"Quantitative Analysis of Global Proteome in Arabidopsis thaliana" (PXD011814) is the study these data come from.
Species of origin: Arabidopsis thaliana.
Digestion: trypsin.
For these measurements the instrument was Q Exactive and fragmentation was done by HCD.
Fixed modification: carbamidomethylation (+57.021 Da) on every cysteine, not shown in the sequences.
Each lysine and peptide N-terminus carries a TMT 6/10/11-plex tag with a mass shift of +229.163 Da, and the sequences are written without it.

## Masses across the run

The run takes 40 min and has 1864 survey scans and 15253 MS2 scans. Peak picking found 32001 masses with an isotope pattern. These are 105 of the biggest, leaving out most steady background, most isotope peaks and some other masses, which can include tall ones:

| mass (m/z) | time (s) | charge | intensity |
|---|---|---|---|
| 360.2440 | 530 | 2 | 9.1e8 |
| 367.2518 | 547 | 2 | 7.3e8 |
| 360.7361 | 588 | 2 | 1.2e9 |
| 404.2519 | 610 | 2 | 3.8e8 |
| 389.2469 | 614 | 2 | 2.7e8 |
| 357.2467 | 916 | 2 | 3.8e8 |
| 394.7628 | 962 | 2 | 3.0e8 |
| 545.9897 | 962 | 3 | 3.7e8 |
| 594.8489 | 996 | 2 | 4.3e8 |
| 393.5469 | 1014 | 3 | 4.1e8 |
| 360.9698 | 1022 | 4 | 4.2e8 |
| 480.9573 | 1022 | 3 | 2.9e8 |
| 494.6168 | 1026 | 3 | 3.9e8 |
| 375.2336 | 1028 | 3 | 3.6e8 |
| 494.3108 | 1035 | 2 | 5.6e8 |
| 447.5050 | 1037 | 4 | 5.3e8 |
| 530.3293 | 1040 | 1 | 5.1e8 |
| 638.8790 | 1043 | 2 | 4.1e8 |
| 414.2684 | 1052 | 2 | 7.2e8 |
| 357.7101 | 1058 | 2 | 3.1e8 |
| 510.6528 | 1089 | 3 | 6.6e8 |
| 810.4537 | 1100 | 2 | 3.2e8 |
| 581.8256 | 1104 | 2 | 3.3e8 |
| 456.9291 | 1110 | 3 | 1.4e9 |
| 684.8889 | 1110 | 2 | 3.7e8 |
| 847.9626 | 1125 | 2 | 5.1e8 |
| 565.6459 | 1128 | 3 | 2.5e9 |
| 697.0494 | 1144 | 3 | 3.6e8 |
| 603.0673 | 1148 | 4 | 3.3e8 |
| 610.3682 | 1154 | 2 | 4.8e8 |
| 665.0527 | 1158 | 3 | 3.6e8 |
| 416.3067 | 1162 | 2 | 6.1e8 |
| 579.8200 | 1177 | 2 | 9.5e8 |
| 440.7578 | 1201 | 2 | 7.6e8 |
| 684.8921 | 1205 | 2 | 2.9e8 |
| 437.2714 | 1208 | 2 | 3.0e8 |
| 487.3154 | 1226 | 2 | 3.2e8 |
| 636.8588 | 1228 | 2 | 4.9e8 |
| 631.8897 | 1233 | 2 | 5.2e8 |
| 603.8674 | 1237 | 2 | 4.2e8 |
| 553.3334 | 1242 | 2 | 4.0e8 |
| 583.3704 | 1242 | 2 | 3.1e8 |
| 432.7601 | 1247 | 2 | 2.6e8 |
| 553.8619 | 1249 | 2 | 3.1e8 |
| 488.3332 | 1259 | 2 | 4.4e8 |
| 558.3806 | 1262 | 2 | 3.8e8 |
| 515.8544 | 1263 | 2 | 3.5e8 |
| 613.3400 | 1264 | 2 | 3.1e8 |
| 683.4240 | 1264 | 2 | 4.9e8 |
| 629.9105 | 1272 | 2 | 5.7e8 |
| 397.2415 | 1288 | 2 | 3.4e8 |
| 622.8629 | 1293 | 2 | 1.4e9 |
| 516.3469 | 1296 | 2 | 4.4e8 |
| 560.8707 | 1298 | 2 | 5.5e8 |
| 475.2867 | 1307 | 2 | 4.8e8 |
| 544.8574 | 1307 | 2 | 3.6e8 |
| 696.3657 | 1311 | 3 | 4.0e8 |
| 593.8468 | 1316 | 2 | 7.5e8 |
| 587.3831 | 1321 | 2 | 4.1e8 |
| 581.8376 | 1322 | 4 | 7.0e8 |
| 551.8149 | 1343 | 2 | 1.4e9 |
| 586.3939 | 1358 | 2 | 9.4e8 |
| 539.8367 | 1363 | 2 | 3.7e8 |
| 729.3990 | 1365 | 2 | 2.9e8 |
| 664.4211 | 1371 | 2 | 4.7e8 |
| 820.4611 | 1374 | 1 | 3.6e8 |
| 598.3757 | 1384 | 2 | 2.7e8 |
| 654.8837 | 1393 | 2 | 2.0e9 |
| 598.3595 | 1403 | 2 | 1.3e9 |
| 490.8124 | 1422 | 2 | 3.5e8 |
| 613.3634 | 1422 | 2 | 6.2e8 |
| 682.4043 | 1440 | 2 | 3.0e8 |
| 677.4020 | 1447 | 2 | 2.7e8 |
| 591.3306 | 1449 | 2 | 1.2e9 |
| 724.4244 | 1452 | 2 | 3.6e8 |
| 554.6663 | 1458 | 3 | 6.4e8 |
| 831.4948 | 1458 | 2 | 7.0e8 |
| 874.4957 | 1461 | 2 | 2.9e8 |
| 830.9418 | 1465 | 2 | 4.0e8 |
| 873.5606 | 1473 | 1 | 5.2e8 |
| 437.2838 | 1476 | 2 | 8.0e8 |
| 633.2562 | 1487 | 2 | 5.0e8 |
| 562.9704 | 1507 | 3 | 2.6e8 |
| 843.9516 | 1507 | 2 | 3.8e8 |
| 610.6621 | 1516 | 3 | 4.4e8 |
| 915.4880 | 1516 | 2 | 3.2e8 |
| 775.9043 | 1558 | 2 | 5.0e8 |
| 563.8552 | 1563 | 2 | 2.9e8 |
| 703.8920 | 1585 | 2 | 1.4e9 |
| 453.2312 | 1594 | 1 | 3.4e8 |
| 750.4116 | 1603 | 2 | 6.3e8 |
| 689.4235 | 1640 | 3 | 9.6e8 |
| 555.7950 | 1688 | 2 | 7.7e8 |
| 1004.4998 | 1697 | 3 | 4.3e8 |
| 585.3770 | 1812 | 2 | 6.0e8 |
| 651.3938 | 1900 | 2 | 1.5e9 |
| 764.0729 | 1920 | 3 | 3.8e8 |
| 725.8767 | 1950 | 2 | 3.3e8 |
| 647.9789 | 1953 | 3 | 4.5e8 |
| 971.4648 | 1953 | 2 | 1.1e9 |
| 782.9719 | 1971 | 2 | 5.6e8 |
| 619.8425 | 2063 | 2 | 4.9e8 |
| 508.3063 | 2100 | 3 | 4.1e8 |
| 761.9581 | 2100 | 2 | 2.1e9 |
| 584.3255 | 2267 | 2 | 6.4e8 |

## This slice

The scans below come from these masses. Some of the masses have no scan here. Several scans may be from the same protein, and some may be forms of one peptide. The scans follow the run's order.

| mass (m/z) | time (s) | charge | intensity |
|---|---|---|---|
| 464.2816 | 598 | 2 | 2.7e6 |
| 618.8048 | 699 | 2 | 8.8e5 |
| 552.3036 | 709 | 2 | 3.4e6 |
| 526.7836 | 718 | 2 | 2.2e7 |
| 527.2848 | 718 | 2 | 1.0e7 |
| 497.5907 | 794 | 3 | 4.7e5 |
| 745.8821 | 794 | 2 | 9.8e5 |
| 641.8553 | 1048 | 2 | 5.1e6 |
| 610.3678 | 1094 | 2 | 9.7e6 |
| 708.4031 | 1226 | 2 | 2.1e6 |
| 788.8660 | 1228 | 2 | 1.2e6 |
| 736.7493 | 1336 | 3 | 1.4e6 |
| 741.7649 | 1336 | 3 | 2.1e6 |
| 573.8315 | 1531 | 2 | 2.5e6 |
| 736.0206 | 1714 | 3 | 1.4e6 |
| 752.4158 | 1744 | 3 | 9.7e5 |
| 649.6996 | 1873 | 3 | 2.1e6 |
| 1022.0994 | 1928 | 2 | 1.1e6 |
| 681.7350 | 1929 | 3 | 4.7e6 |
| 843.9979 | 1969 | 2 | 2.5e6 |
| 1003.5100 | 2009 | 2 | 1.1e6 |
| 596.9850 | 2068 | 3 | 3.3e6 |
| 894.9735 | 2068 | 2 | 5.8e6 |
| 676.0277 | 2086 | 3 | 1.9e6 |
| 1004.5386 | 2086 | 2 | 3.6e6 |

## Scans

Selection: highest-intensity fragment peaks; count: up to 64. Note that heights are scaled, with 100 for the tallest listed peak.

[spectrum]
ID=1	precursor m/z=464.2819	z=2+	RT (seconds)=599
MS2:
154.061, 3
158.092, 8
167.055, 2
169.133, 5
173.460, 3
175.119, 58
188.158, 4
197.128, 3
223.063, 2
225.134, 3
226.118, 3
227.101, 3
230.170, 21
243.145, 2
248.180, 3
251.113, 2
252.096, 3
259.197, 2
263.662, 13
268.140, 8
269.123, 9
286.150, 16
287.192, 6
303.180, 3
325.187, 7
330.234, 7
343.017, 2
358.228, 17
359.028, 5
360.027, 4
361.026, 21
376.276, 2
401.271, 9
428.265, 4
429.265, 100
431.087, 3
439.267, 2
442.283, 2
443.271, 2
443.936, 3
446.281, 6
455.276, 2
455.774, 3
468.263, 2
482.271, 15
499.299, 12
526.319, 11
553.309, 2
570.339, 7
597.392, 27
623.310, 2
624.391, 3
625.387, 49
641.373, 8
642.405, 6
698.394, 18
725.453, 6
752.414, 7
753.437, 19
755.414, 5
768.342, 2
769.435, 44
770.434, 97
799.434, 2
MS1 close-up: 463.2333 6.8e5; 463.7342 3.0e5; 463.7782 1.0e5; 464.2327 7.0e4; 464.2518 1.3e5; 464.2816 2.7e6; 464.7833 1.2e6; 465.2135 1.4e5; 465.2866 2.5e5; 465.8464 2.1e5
First choice: GAAPVQR, firm
Ion assignments:
| m/z | ion |
|---|---|
| 175.12 | y1 |
| 303.18 | y2 |
| 499.30 | y4 |
| 570.34 | y5 |
| 641.37 | y6 |
| 287.19 | b1 |
| 358.23 | b2 |
| 429.27 | b3 |
| 526.32 | b4 |
| 625.39 | b5 |
| 158.09 | y1-NH3 |
| 286.15 | y2-NH3 |
| 482.27 | y4-NH3 |
| 553.31 | y5-NH3 |
| 259.20 | a1 |
| 330.23 | a2 |
| 401.27 | a3 |
| 597.39 | a5 |
| 455.28 | parent-H2O++ |
| 455.77 | parent-NH3++ |
| 169.13 | internal-PV-CO |
| 197.13 | internal-PV |
| 325.19 | internal-PVQ |
| 230.17 | cleaved tag |

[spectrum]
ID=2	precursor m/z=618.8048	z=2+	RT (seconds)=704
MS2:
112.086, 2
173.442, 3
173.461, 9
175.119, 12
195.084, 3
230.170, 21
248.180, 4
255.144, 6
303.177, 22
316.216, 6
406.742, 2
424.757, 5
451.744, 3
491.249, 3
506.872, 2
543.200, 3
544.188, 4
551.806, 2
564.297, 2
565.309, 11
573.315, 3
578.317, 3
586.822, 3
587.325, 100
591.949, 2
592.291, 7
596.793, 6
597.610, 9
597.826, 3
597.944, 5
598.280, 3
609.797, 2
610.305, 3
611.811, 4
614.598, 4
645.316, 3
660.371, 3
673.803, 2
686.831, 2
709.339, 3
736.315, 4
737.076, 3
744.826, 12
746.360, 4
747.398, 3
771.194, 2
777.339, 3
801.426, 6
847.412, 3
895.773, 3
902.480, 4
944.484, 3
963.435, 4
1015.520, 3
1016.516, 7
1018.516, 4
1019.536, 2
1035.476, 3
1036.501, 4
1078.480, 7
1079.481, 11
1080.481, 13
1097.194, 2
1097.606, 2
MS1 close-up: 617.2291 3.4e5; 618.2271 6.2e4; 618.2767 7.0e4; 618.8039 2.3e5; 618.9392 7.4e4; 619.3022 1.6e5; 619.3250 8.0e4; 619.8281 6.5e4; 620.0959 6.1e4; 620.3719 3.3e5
First choice: CTTPGCGVR, fair
Ion assignments:
| m/z | ion |
|---|---|
| 175.12 | y1 |
| 645.32 | y6 |
| 847.41 | y8 |
| 491.25 | b2 |
| 592.29 | b3 |
| 746.36 | b5 |
| 963.44 | b7 |
| 564.30 | a3 |
| 609.80 | parent-H2O++ |
| 112.09 | immonium R-NH3 |
| 230.17 | cleaved tag |
| 610.31 | parent-H2O++ M+1 |

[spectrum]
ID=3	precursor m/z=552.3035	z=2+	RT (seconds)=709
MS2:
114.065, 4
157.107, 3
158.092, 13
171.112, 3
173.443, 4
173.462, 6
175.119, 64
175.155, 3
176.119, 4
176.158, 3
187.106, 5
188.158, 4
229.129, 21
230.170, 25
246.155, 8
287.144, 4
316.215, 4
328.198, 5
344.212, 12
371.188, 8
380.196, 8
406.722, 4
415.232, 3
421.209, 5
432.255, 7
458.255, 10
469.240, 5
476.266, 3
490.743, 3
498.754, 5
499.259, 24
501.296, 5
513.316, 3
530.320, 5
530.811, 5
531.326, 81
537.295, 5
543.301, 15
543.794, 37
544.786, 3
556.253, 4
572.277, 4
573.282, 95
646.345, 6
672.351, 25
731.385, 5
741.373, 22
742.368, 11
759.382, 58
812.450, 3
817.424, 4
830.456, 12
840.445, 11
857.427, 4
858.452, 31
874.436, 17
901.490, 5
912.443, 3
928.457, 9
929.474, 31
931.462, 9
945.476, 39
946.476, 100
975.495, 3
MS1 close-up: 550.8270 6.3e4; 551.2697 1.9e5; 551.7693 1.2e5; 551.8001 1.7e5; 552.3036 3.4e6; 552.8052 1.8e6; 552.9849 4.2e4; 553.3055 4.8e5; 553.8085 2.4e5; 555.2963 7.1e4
First choice: NNDVSVAR, firm
Ion assignments:
| m/z | ion |
|---|---|
| 175.12 | y1 |
| 246.16 | y2 |
| 432.26 | y4 |
| 531.33 | y5 |
| 646.35 | y6 |
| 344.21 | b1 |
| 458.26 | b2 |
| 573.28 | b3 |
| 672.35 | b4 |
| 759.38 | b5 |
| 858.45 | b6 |
| 157.11 | y1-H2O |
| 158.09 | y1-NH3 |
| 229.13 | y2-NH3 |
| 328.20 | y3-NH3 |
| 415.23 | y4-NH3 |
| 513.32 | y5-H2O |
| 556.25 | b3-NH3 |
| 741.37 | b5-H2O |
| 840.45 | b6-H2O |
| 316.22 | a1 |
| 731.39 | a5 |
| 830.46 | a6 |
| 543.30 | parent-H2O++ |
| 543.79 | parent-NH3++ |
| 171.11 | internal-VA |
| 187.11 | internal-VS |
| 230.17 | cleaved tag |

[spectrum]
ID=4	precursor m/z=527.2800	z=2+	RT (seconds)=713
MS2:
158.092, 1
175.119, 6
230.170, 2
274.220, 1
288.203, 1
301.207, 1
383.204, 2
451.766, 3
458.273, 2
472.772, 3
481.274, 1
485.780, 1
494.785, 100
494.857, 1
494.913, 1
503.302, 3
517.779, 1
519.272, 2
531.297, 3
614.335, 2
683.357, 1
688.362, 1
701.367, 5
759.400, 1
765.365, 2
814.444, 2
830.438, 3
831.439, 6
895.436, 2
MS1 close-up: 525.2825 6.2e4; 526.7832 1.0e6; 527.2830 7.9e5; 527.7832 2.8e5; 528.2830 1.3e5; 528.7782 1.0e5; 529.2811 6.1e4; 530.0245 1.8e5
First choice: ATEM(ox)SIR picked at isotope +1, tentative
Ion assignments:
| m/z | ion |
|---|---|
| 175.12 | y1 |
| 288.20 | y2 |
| 301.21 | b1 |
| 531.30 | b3 |
| 765.37 | b5 |
| 158.09 | y1-NH3 |
| 458.27 | y4-CH4SO |
| 688.36 | y6-CH4SO |
| 614.34 | b4-CH4SO |
| 701.37 | b5-CH4SO |
| 503.30 | a3 |
| 494.79 | parent-CH4SO++ |
| 517.78 | parent-H2O++ |
| 230.17 | cleaved tag |

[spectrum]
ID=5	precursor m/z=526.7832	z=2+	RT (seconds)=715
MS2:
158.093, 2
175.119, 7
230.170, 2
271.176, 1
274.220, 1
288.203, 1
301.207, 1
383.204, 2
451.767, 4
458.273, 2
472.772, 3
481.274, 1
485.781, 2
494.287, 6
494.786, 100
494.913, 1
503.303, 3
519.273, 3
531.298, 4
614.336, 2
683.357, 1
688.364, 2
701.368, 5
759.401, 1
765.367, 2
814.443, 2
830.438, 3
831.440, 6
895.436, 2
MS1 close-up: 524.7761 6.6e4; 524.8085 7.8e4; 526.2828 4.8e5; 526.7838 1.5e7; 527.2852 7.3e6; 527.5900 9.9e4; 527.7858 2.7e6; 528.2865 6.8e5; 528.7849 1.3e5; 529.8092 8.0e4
First choice: ATEM(ox)SIR, good
Ion assignments:
| m/z | ion |
|---|---|
| 175.12 | y1 |
| 288.20 | y2 |
| 301.21 | b1 |
| 531.30 | b3 |
| 765.37 | b5 |
| 158.09 | y1-NH3 |
| 271.18 | y2-NH3 |
| 458.27 | y4-CH4SO |
| 688.36 | y6-CH4SO |
| 614.34 | b4-CH4SO |
| 701.37 | b5-CH4SO |
| 503.30 | a3 |
| 494.79 | parent-CH4SO++ |
| 230.17 | cleaved tag |

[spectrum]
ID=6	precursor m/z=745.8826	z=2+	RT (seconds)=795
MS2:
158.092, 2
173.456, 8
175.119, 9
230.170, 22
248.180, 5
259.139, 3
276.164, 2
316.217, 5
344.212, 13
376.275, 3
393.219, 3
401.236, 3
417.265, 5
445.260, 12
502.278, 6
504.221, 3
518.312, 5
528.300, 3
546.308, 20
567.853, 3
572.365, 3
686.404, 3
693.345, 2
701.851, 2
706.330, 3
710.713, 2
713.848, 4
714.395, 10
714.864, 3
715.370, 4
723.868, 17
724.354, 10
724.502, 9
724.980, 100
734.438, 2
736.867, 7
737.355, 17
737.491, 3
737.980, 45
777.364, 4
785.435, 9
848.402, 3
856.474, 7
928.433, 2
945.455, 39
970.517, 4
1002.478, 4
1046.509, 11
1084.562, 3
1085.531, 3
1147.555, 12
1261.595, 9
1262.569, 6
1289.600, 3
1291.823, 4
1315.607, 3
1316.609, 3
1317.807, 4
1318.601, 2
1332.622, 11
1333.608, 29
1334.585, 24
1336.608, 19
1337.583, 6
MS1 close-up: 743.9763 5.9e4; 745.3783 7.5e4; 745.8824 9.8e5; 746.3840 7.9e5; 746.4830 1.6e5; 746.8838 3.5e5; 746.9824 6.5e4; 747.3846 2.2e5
First choice: NTTPAAANNMTR, firm
Ion assignments:
| m/z | ion |
|---|---|
| 175.12 | y1 |
| 276.16 | y2 |
| 706.33 | y6 |
| 777.36 | y7 |
| 848.40 | y8 |
| 945.46 | y9 |
| 1046.51 | y10 |
| 1147.56 | y11 |
| 344.21 | b1 |
| 445.26 | b2 |
| 546.31 | b3 |
| 714.40 | b5 |
| 785.44 | b6 |
| 856.47 | b7 |
| 970.52 | b8 |
| 1084.56 | b9 |
| 158.09 | y1-NH3 |
| 259.14 | y2-NH3 |
| 504.22 | y4-NH3 |
| 928.43 | y9-NH3 |
| 528.30 | b3-H2O |
| 316.22 | a1 |
| 417.27 | a2 |
| 518.31 | a3 |
| 686.40 | a5 |
| 230.17 | cleaved tag |

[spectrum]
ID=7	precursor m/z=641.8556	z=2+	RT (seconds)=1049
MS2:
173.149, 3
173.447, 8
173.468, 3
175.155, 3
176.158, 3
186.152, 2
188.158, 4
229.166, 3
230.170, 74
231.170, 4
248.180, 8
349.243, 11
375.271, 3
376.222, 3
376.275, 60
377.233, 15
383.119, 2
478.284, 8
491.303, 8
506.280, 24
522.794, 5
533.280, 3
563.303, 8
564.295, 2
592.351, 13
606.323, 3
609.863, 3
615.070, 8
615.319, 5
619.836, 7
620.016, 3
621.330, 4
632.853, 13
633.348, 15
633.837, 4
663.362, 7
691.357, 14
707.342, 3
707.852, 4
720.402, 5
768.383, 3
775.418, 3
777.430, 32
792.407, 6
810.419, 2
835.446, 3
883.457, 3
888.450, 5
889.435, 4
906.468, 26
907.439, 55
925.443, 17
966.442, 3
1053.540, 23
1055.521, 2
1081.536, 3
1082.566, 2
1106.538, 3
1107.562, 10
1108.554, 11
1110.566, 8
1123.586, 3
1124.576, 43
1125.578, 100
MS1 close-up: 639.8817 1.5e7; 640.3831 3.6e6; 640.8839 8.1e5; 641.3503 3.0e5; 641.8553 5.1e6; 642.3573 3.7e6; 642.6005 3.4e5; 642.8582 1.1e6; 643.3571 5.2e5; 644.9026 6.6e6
First choice: FEGQTDK, firm
Ion assignments:
| m/z | ion |
|---|---|
| 376.28 | y1 |
| 491.30 | y2 |
| 592.35 | y3 |
| 720.40 | y4 |
| 777.43 | y5 |
| 906.47 | y6 |
| 377.23 | b1 |
| 506.28 | b2 |
| 563.30 | b3 |
| 691.36 | b4 |
| 792.41 | b5 |
| 907.44 | b6 |
| 888.45 | y6-H2O |
| 889.44 | b6-H2O |
| 349.24 | a1 |
| 478.28 | a2 |
| 663.36 | a4 |
| 632.85 | parent-H2O++ |
| 633.35 | parent-NH3++ |
| 230.17 | cleaved tag |

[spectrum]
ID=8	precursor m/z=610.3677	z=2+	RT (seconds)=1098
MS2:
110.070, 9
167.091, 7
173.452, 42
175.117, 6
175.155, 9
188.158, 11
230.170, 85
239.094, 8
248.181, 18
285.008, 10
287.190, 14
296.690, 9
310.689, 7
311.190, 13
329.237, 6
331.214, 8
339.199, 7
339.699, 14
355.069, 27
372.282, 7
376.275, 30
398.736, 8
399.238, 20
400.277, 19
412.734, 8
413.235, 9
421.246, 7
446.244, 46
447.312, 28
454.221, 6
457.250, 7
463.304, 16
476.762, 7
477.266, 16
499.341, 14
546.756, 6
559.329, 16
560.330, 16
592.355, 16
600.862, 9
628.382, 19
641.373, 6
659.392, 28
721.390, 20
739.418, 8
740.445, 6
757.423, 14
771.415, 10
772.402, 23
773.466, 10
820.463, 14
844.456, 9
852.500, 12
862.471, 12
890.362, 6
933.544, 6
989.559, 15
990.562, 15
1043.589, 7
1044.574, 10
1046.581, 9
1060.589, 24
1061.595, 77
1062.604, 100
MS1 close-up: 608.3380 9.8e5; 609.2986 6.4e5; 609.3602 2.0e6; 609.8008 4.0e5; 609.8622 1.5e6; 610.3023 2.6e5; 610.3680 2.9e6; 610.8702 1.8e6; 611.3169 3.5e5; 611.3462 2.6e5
First choice: GLVEESK, firm
Ion assignments:
| m/z | ion |
|---|---|
| 376.28 | y1 |
| 463.30 | y2 |
| 592.36 | y3 |
| 721.39 | y4 |
| 820.46 | y5 |
| 933.54 | y6 |
| 287.19 | b1 |
| 400.28 | b2 |
| 499.34 | b3 |
| 628.38 | b4 |
| 757.42 | b5 |
| 844.46 | b6 |
| 739.42 | b5-H2O |
| 372.28 | a2 |
| 230.17 | cleaved tag |

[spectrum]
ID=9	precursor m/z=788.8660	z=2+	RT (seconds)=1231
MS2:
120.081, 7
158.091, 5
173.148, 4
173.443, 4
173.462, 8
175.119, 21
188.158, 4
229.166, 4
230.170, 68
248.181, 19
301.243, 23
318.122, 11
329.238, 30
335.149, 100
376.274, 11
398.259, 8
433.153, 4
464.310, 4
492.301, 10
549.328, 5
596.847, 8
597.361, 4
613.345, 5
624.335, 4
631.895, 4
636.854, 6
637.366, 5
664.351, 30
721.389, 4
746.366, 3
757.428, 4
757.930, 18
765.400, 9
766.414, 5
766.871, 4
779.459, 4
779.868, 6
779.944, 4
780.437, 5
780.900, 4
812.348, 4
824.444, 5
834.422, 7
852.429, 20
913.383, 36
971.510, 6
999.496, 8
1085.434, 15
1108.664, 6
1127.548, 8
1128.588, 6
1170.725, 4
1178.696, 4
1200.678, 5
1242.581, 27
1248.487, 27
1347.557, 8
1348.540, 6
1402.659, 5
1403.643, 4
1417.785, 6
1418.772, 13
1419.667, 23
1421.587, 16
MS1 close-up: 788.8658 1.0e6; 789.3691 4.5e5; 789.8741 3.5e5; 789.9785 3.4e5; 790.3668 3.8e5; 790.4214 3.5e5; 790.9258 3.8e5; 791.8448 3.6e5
First choice: VYGDTSFQDCR, firm
Ion assignments:
| m/z | ion |
|---|---|
| 175.12 | y1 |
| 335.15 | y2 |
| 913.38 | y7 |
| 1085.43 | y9 |
| 1248.49 | y10 |
| 329.24 | b1 |
| 492.30 | b2 |
| 549.33 | b3 |
| 664.35 | b4 |
| 765.40 | b5 |
| 852.43 | b6 |
| 999.50 | b7 |
| 1127.55 | b8 |
| 1242.58 | b9 |
| 158.09 | y1-NH3 |
| 318.12 | y2-NH3 |
| 433.15 | y3-NH3 |
| 834.42 | b6-H2O |
| 301.24 | a1 |
| 464.31 | a2 |
| 120.08 | immonium F |
| 230.17 | cleaved tag |

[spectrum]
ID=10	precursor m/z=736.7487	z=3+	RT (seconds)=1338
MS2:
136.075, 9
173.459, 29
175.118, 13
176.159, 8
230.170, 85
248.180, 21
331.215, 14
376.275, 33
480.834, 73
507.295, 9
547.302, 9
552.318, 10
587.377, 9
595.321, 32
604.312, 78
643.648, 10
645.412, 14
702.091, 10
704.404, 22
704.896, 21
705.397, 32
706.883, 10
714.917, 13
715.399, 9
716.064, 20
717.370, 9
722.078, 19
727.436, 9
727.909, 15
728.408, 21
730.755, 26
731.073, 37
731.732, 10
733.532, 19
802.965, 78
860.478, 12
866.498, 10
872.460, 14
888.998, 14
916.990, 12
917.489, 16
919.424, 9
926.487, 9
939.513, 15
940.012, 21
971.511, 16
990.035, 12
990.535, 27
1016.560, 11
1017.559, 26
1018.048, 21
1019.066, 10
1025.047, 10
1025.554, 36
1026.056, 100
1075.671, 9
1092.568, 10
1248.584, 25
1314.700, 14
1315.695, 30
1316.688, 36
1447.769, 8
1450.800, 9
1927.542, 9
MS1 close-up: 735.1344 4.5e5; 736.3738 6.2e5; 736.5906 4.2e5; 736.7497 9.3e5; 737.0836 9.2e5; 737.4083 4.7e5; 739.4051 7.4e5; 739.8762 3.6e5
First choice: TTGN(deam)GEETLDNLKK, firm
Ion assignments:
| m/z | ion |
|---|---|
| 376.28 | y1 |
| 733.53 | y2 |
| 480.83 | y4++ |
| 645.41 | y7++ |
| 802.97 | y10++ |
| 860.48 | y11++ |
| 889.00 | y12++ |
| 939.51 | y13++ |
| 331.22 | b1 |
| 604.31 | b4 |
| 919.42 | b7 |
| 1248.58 | b10 |
| 916.99 | b13++ |
| 731.07 | parent-NH3+++ |
| 230.17 | cleaved tag |
| 917.49 | b13++ M+1 |
| 940.01 | y13++ M+1 |

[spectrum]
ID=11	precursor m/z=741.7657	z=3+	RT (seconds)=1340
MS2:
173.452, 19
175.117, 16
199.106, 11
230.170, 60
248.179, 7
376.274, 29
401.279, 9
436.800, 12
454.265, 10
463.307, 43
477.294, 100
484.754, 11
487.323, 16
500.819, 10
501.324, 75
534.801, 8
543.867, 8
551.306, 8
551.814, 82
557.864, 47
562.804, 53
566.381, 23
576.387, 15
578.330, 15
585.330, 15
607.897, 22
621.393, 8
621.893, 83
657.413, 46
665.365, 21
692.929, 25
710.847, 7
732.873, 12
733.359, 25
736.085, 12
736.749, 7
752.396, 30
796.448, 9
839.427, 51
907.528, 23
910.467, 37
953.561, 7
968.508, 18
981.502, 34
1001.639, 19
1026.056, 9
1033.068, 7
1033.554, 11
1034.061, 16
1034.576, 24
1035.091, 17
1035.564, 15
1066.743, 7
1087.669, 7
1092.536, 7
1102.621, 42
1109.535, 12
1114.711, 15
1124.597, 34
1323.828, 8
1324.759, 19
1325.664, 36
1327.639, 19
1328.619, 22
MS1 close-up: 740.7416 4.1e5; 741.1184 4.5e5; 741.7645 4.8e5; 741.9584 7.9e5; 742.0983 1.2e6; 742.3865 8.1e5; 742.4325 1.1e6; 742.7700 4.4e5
First choice: KITAELQAASSSDSK, firm
Ion assignments:
| m/z | ion |
|---|---|
| 376.27 | y1 |
| 463.31 | y2 |
| 578.33 | y3 |
| 665.37 | y4 |
| 752.40 | y5 |
| 839.43 | y6 |
| 910.47 | y7 |
| 981.50 | y8 |
| 401.28 | b3++ |
| 436.80 | b4++ |
| 1001.64 | b5 |
| 501.32 | b5++ |
| 1114.71 | b6 |
| 557.86 | b6++ |
| 621.89 | b7++ |
| 657.41 | b8++ |
| 692.93 | b9++ |
| 1092.54 | y9-NH3 |
| 736.09 | parent-NH3+++ |
| 230.17 | cleaved tag |

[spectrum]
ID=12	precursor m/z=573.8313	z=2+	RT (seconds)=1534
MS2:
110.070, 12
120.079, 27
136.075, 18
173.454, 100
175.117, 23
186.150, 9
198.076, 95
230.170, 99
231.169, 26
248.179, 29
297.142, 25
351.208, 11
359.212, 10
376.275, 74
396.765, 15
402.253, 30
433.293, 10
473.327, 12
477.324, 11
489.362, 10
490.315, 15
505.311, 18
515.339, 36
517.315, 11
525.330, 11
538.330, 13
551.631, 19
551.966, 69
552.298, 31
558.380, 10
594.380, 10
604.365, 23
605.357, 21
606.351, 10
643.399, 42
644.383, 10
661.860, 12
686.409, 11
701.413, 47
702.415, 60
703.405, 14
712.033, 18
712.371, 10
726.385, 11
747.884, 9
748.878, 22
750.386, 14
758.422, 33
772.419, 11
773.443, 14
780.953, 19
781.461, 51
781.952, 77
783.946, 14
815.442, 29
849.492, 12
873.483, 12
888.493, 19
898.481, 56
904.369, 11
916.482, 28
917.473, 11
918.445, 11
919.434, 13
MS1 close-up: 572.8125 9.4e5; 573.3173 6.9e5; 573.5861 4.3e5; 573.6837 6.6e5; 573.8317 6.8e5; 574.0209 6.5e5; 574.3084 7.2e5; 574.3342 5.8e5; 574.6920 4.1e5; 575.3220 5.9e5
First choice: ATIQDGTVI, fair
Ion assignments:
| m/z | ion |
|---|---|
| 231.17 | y2 |
| 402.25 | b2 |
| 515.34 | b3 |
| 643.40 | b4 |
| 758.42 | b5 |
| 815.44 | b6 |
| 916.48 | b7 |
| 898.48 | b7-H2O |
| 888.49 | a7 |
| 230.17 | cleaved tag |

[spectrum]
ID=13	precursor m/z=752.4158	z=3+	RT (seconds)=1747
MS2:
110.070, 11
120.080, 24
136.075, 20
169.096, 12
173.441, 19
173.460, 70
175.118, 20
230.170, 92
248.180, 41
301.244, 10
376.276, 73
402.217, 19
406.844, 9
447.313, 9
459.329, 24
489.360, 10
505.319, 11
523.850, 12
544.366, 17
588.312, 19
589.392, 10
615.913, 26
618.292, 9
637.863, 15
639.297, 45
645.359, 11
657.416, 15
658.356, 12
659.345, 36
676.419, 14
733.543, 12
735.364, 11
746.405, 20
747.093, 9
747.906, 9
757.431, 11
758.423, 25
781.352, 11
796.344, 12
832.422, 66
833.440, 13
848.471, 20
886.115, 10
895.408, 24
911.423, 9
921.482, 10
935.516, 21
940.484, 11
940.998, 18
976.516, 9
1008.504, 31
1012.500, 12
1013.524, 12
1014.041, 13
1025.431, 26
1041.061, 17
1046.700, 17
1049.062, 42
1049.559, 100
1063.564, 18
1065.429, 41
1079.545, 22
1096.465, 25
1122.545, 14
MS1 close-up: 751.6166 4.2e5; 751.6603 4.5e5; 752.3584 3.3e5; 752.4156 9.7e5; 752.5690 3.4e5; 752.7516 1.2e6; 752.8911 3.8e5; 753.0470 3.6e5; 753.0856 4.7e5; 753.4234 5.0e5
First choice: GN(deam)ESYEDAIEALKK, firm
Ion assignments:
| m/z | ion |
|---|---|
| 376.28 | y1 |
| 733.54 | y2 |
| 459.33 | y4++ |
| 1046.70 | y5 |
| 523.85 | y5++ |
| 615.91 | y7++ |
| 402.22 | b2 |
| 618.29 | b4 |
| 781.35 | b5 |
| 1025.43 | b7 |
| 1096.47 | b8 |
| 940.48 | b13++ |
| 976.52 | y13-NH3++ |
| 746.41 | parent-H2O+++ |
| 136.08 | immonium Y |
| 230.17 | cleaved tag |

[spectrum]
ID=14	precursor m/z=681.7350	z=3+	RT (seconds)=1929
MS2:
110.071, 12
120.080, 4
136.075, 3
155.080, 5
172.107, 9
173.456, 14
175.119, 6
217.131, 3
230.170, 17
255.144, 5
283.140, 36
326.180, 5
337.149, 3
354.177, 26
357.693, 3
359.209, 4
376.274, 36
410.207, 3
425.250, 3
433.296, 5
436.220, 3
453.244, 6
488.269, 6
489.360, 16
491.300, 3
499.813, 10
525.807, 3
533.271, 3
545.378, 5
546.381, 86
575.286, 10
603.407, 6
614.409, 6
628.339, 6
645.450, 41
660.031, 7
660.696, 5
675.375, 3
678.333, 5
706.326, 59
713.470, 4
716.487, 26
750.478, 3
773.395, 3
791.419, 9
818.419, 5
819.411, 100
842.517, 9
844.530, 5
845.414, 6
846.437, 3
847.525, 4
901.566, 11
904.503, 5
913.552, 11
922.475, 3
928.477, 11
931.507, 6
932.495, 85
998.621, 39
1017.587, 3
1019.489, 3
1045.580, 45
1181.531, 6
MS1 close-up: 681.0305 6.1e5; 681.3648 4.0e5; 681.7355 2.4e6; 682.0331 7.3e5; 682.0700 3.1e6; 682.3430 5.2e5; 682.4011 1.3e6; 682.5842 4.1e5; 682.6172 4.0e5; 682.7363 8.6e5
First choice: EESMIILPGQAVGLK, firm
Ion assignments:
| m/z | ion |
|---|---|
| 376.27 | y1 |
| 489.36 | y2 |
| 546.38 | y3 |
| 645.45 | y4 |
| 716.49 | y5 |
| 901.57 | y7 |
| 998.62 | y8 |
| 499.81 | y8++ |
| 359.21 | b1 |
| 575.29 | b3 |
| 706.33 | b4 |
| 819.41 | b5 |
| 932.50 | b6 |
| 1045.58 | b7 |
| 491.30 | y8-NH3++ |
| 678.33 | a4 |
| 791.42 | a5 |
| 904.50 | a6 |
| 1017.59 | a7 |
| 155.08 | internal-PG |
| 283.14 | internal-PGQ |
| 354.18 | internal-PGQA |
| 453.24 | internal-PGQAV |
| 230.17 | cleaved tag |

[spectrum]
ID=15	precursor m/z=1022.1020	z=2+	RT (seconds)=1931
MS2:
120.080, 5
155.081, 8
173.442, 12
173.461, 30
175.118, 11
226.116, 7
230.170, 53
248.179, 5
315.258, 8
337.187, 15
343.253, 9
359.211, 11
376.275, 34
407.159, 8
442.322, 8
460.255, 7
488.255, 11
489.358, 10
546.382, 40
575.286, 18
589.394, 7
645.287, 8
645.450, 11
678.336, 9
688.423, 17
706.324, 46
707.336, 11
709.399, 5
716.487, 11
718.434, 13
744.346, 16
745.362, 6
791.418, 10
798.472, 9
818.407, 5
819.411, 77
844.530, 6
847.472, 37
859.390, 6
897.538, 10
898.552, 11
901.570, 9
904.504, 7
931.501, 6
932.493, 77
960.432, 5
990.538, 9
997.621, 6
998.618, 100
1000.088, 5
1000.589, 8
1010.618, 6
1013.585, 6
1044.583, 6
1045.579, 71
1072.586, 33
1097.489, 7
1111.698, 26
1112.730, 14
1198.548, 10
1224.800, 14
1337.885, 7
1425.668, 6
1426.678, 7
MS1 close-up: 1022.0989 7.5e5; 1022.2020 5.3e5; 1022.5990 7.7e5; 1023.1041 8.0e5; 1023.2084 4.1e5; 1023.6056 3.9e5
The same neutral mass as scan 14, in a different charge state and at about the same time. Recurring here: that scan's b7, y1, y2, y3, y4, y5, y7 and y8.
First choice: EESMIILPGQAVGLK, firm
Ion assignments:
| m/z | ion |
|---|---|
| 376.28 | y1 |
| 489.36 | y2 |
| 546.38 | y3 |
| 645.45 | y4 |
| 716.49 | y5 |
| 901.57 | y7 |
| 998.62 | y8 |
| 1111.70 | y9 |
| 1224.80 | y10 |
| 1337.89 | y11 |
| 359.21 | b1 |
| 488.26 | b2 |
| 575.29 | b3 |
| 706.32 | b4 |
| 819.41 | b5 |
| 932.49 | b6 |
| 1045.58 | b7 |
| 460.26 | a2 |
| 678.34 | a4 |
| 791.42 | a5 |
| 904.50 | a6 |
| 1013.59 | parent-NH3++ |
| 155.08 | internal-PG |
| 230.17 | cleaved tag |
Probable second peptide in the scan: IVFEEPQPGVTIVNLTHTDVPEEDR [z=3] - y1 175.12, b2 442.32, b3 589.39, y5 645.29, b4 718.43, b5 847.47, y8 960.43, b7 1072.59, y9 1097.49, y12 1425.67

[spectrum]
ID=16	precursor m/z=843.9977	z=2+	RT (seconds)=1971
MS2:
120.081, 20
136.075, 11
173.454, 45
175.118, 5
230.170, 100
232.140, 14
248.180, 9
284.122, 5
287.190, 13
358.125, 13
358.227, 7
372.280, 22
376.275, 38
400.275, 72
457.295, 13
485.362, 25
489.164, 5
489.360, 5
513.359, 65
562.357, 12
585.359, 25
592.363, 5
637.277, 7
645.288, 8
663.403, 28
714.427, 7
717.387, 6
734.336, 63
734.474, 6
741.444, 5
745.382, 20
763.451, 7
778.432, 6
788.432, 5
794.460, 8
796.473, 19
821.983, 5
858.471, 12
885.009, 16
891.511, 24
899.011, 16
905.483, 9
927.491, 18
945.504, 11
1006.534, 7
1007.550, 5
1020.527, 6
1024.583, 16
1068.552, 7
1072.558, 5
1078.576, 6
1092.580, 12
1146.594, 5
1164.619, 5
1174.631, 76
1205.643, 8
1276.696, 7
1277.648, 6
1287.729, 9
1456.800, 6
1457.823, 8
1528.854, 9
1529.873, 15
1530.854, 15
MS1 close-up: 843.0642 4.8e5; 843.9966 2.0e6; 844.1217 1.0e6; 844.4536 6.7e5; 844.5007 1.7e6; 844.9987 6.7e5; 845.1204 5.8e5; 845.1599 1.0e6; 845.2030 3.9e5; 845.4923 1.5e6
First choice: GLIPADLDTWK, firm
Ion assignments:
| m/z | ion |
|---|---|
| 376.28 | y1 |
| 562.36 | y2 |
| 663.40 | y3 |
| 778.43 | y4 |
| 891.51 | y5 |
| 1006.53 | y6 |
| 1174.63 | y8 |
| 1287.73 | y9 |
| 287.19 | b1 |
| 400.28 | b2 |
| 513.36 | b3 |
| 796.47 | b6 |
| 1024.58 | b8 |
| 372.28 | a2 |
| 485.36 | a3 |
| 284.12 | internal-PAD |
| 230.17 | cleaved tag |

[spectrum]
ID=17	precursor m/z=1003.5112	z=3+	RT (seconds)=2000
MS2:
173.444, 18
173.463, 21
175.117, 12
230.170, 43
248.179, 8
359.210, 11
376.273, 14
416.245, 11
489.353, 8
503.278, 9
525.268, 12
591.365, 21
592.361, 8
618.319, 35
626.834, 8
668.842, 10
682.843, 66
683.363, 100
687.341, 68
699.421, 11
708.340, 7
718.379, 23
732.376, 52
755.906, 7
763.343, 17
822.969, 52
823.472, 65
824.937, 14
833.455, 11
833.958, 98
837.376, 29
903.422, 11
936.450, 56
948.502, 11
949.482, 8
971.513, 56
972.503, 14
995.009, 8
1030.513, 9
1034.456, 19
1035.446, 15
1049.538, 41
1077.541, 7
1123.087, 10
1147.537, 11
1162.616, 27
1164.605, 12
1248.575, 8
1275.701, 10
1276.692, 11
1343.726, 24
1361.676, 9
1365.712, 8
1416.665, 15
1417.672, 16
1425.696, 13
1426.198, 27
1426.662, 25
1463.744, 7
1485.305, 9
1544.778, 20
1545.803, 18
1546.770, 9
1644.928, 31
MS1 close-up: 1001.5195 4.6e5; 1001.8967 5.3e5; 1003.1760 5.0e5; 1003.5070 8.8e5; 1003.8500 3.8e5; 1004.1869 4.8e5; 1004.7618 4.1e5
First choice: EMASDKDEVPSPSVEIEDIVGFR picked at isotope +1, fair
Ion assignments:
| m/z | ion |
|---|---|
| 175.12 | y1 |
| 591.37 | y5 |
| 948.50 | y8 |
| 1077.54 | y9 |
| 1544.78 | y14 |
| 1123.09 | y18++ |
| 359.21 | b1 |
| 763.34 | b5 |
| 618.32 | b7++ |
| 682.84 | b8++ |
| 1463.74 | b9 |
| 732.38 | b9++ |
| 1030.51 | b15++ |
| 230.17 | cleaved tag |

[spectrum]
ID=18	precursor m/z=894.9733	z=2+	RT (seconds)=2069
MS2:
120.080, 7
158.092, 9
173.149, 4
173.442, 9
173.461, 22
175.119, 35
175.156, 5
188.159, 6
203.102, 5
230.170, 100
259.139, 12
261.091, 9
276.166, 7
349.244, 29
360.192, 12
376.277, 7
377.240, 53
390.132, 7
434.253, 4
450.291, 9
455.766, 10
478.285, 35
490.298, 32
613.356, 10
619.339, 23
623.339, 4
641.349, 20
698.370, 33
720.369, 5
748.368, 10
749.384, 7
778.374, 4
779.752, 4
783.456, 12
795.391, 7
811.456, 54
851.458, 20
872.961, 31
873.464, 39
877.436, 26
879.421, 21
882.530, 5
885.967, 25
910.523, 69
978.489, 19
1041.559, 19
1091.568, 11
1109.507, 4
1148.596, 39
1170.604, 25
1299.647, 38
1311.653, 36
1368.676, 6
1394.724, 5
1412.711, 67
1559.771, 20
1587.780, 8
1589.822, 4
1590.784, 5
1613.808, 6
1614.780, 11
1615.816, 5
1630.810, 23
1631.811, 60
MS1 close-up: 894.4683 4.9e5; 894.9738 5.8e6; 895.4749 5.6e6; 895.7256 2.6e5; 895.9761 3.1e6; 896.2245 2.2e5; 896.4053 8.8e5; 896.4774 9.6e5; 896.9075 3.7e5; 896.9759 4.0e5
First choice: FTYGLVMEEITTR, firm
Ion assignments:
| m/z | ion |
|---|---|
| 175.12 | y1 |
| 276.17 | y2 |
| 490.30 | y4 |
| 619.34 | y5 |
| 879.42 | y7 |
| 978.49 | y8 |
| 1091.57 | y9 |
| 1148.60 | y10 |
| 1311.65 | y11 |
| 377.24 | b1 |
| 478.29 | b2 |
| 641.35 | b3 |
| 698.37 | b4 |
| 811.46 | b5 |
| 910.52 | b6 |
| 1041.56 | b7 |
| 1170.60 | b8 |
| 1299.65 | b9 |
| 158.09 | y1-NH3 |
| 259.14 | y2-NH3 |
| 360.19 | y3-NH3 |
| 623.34 | b3-H2O |
| 1394.72 | b10-H2O |
| 349.24 | a1 |
| 450.29 | a2 |
| 613.36 | a3 |
| 783.46 | a5 |
| 882.53 | a6 |
| 885.97 | parent-H2O++ |
| 203.10 | internal-TT |
| 261.09 | internal-ME |
| 390.13 | internal-MEE |
| 120.08 | immonium F |
| 230.17 | cleaved tag |

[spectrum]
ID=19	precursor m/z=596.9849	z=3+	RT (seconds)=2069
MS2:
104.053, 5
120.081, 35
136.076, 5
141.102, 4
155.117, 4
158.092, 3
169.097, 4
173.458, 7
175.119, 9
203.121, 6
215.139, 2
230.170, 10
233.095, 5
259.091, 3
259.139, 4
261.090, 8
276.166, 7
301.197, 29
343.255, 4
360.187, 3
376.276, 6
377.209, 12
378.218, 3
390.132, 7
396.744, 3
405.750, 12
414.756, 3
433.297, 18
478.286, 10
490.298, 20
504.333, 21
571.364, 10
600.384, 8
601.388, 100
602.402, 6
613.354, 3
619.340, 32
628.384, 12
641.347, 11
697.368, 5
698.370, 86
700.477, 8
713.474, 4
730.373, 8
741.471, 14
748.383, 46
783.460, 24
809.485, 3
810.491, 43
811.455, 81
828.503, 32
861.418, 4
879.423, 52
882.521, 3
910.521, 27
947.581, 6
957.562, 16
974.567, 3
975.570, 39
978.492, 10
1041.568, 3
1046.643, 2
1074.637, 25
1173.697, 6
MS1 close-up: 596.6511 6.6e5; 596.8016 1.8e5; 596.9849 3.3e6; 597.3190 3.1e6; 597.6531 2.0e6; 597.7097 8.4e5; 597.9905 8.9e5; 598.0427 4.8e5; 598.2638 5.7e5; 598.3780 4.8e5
The same neutral mass as scan 18, in a different charge state and at about the same time. Recurring here: scan 18's b6, b7, y1, y2, y4, y5, y7 and y8.
First choice: FTYGLVMEEITTR, firm
Ion assignments:
| m/z | ion |
|---|---|
| 175.12 | y1 |
| 276.17 | y2 |
| 490.30 | y4 |
| 619.34 | y5 |
| 748.38 | y6 |
| 879.42 | y7 |
| 978.49 | y8 |
| 478.29 | b2 |
| 641.35 | b3 |
| 698.37 | b4 |
| 811.46 | b5 |
| 910.52 | b6 |
| 1041.57 | b7 |
| 158.09 | y1-NH3 |
| 259.14 | y2-NH3 |
| 360.19 | y3-NH3 |
| 730.37 | y6-H2O |
| 861.42 | y7-H2O |
| 613.35 | a3 |
| 783.46 | a5 |
| 215.14 | internal-IT |
| 233.10 | internal-ME-CO |
| 259.09 | internal-EE |
| 261.09 | internal-ME |
| 390.13 | internal-MEE |
| 104.05 | immonium M |
| 120.08 | immonium F |
| 136.08 | immonium Y |
| 230.17 | cleaved tag |

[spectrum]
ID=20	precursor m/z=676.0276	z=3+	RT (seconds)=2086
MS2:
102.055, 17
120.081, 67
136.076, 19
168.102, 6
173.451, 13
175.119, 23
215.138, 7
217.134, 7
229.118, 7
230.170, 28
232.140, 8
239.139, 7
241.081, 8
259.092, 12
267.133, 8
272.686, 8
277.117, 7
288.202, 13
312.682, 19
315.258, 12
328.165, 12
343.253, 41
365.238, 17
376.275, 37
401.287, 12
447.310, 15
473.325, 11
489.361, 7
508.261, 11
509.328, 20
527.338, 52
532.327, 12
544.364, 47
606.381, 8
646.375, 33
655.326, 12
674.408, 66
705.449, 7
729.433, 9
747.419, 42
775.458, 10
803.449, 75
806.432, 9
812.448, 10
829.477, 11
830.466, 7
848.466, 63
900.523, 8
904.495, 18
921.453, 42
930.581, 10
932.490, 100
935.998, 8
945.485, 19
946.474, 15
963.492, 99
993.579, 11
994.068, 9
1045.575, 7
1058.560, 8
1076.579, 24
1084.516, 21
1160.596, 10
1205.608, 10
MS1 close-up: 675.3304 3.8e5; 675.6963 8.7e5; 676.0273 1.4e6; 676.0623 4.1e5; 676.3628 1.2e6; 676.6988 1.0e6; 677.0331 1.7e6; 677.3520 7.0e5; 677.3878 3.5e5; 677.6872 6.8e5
First choice: LPSFEELDTTNM(ox)LLR picked at isotope +2, good; LP(ox)SFEELDTTNMLLR picked at isotope +2, speculative
The site of the modification is ambiguous.
Ion assignments, assuming the first:
| m/z | ion |
|---|---|
| 175.12 | y1 |
| 288.20 | y2 |
| 401.29 | y3 |
| 343.25 | b1 |
| 527.34 | b3 |
| 674.41 | b4 |
| 803.45 | b5 |
| 932.49 | b6 |
| 1045.58 | b7 |
| 1160.60 | b8 |
| 509.33 | b3-H2O |
| 315.26 | a1 |
| 775.46 | a5 |
| 904.50 | a6 |
| 102.06 | immonium E |
| 120.08 | immonium F |
| 230.17 | cleaved tag |

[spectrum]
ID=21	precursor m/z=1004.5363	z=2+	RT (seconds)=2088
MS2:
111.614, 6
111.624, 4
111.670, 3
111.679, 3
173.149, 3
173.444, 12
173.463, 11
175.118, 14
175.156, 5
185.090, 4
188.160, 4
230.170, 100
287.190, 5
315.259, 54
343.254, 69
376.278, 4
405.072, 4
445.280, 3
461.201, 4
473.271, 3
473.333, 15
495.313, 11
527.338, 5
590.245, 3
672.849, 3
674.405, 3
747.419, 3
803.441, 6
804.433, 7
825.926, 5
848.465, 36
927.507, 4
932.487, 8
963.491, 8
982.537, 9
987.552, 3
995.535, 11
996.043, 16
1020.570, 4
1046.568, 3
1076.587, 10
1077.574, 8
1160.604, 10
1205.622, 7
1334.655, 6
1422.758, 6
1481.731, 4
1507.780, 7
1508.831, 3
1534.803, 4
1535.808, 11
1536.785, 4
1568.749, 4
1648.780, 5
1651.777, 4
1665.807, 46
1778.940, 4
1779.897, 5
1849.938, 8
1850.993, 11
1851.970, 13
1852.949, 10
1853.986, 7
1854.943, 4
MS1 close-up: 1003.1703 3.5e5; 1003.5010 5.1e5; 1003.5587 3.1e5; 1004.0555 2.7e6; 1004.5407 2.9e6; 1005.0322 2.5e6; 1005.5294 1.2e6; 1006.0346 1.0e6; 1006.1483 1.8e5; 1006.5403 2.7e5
First choice: LPSFEELDTTNMLLR, firm
Ion assignments:
| m/z | ion |
|---|---|
| 175.12 | y1 |
| 747.42 | y6 |
| 848.47 | y7 |
| 963.49 | y8 |
| 1076.59 | y9 |
| 1205.62 | y10 |
| 1334.66 | y11 |
| 1481.73 | y12 |
| 1568.75 | y13 |
| 1665.81 | y14 |
| 343.25 | b1 |
| 527.34 | b3 |
| 674.41 | b4 |
| 803.44 | b5 |
| 932.49 | b6 |
| 1160.60 | b8 |
| 1648.78 | y14-NH3 |
| 315.26 | a1 |
| 995.54 | parent-H2O++ |
| 185.09 | internal-PS |
| 461.20 | internal-PSFE |
| 590.25 | internal-PSFEE |
| 230.17 | cleaved tag |
| 996.04 | parent-H2O++ M+1 |

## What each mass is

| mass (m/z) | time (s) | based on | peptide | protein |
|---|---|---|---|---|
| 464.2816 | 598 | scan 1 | GAAPVQR | Methionyl-tRNA formyltransferase, mitochondrial (A0A7G2E588) |
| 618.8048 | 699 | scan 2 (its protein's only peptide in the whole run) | CTTPGCGVR (uncertain) | WRKY4, if the peptide is right (rests on one peptide) |
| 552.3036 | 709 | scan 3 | NNDVSVAR | EXA1 |
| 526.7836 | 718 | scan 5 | ATEM(ox)SIR | CLPP3 |
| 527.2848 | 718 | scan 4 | ATEM(ox)SIR picked at isotope +1 (uncertain) | CLPP3, if the peptide is right |
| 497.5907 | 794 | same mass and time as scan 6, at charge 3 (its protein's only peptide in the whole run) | NTTPAAANNMTR | non-specific serine/threonine protein kinase (A0A5S9X3M0) (rests on one peptide) |
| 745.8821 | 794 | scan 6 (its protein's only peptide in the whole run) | NTTPAAANNMTR | non-specific serine/threonine protein kinase (A0A5S9X3M0) (rests on one peptide) |
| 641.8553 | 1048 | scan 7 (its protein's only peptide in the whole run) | FEGQTDK | PXM16 (or a close relative) (rests on one peptide) |
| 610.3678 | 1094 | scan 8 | GLVEESK | Methionyl-tRNA formyltransferase, mitochondrial (A0A7G2E588) |
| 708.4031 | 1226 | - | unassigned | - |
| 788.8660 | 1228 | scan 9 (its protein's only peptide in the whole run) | VYGDTSFQDCR | VPS51 (rests on one peptide) |
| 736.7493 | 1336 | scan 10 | TTGN(deam)GEETLDNLKK | EXA1 |
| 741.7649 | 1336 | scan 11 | KITAELQAASSSDSK | BCA2 |
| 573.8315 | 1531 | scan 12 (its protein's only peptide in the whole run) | ATIQDGTVI (uncertain) | At2g21590, if the peptide is right (rests on one peptide) |
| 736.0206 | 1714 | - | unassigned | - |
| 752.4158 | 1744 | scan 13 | GN(deam)ESYEDAIEALKK | BCA2 |
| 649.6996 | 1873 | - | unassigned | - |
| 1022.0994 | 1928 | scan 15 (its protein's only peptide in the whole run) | EESMIILPGQAVGLK | hypothetical protein (A0A7G2FDU6) (rests on one peptide) |
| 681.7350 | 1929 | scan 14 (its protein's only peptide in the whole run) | EESMIILPGQAVGLK | hypothetical protein (A0A7G2FDU6) (rests on one peptide) |
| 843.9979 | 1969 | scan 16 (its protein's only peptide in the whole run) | GLIPADLDTWK | CYP97B3 (rests on one peptide) |
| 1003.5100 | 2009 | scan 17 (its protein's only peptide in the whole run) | EMASDKDEVPSPSVEIEDIVGFR picked at isotope +1 (uncertain) | PXM16, if the peptide is right (rests on one peptide) |
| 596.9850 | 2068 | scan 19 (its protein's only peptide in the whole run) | FTYGLVMEEITTR | TOC75-3 (rests on one peptide) |
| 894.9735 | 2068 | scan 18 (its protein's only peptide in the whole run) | FTYGLVMEEITTR | TOC75-3 (rests on one peptide) |
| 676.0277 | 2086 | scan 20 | LPSFEELDTTNM(ox)LLR picked at isotope +2 (site uncertain) | CLPP3 |
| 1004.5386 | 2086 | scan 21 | LPSFEELDTTNMLLR | CLPP3 |

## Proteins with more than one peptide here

- Scans 1 and 8: 2 peptides of Methionyl-tRNA formyltransferase, mitochondrial (AT9943_LOCUS4780, A0A7G2E588). These scans cover residues 285-291 and 754-760 of its 960 residues.
- Scans 3 and 10: 2 peptides of Protein ESSENTIAL FOR POTEXVIRUS ACCUMULATION 1 (EXA1, Q9FMM3). These scans cover residues 71-84 and 1094-1101 of its 1714 residues.
- Scans 5, 20 and 21: 2 peptides of ATP-dependent Clp protease proteolytic subunit 3, chloroplastic (CLPP3, Q9SXJ6). These scans cover residues 78-92 and 199-205 of its 309 residues. Scan 4 may belong here too.
- Scans 11 and 13: 2 peptides of Beta carbonic anhydrase 2, chloroplastic (BCA2, P42737). These scans cover residues 74-87 and 105-119 of its 331 residues.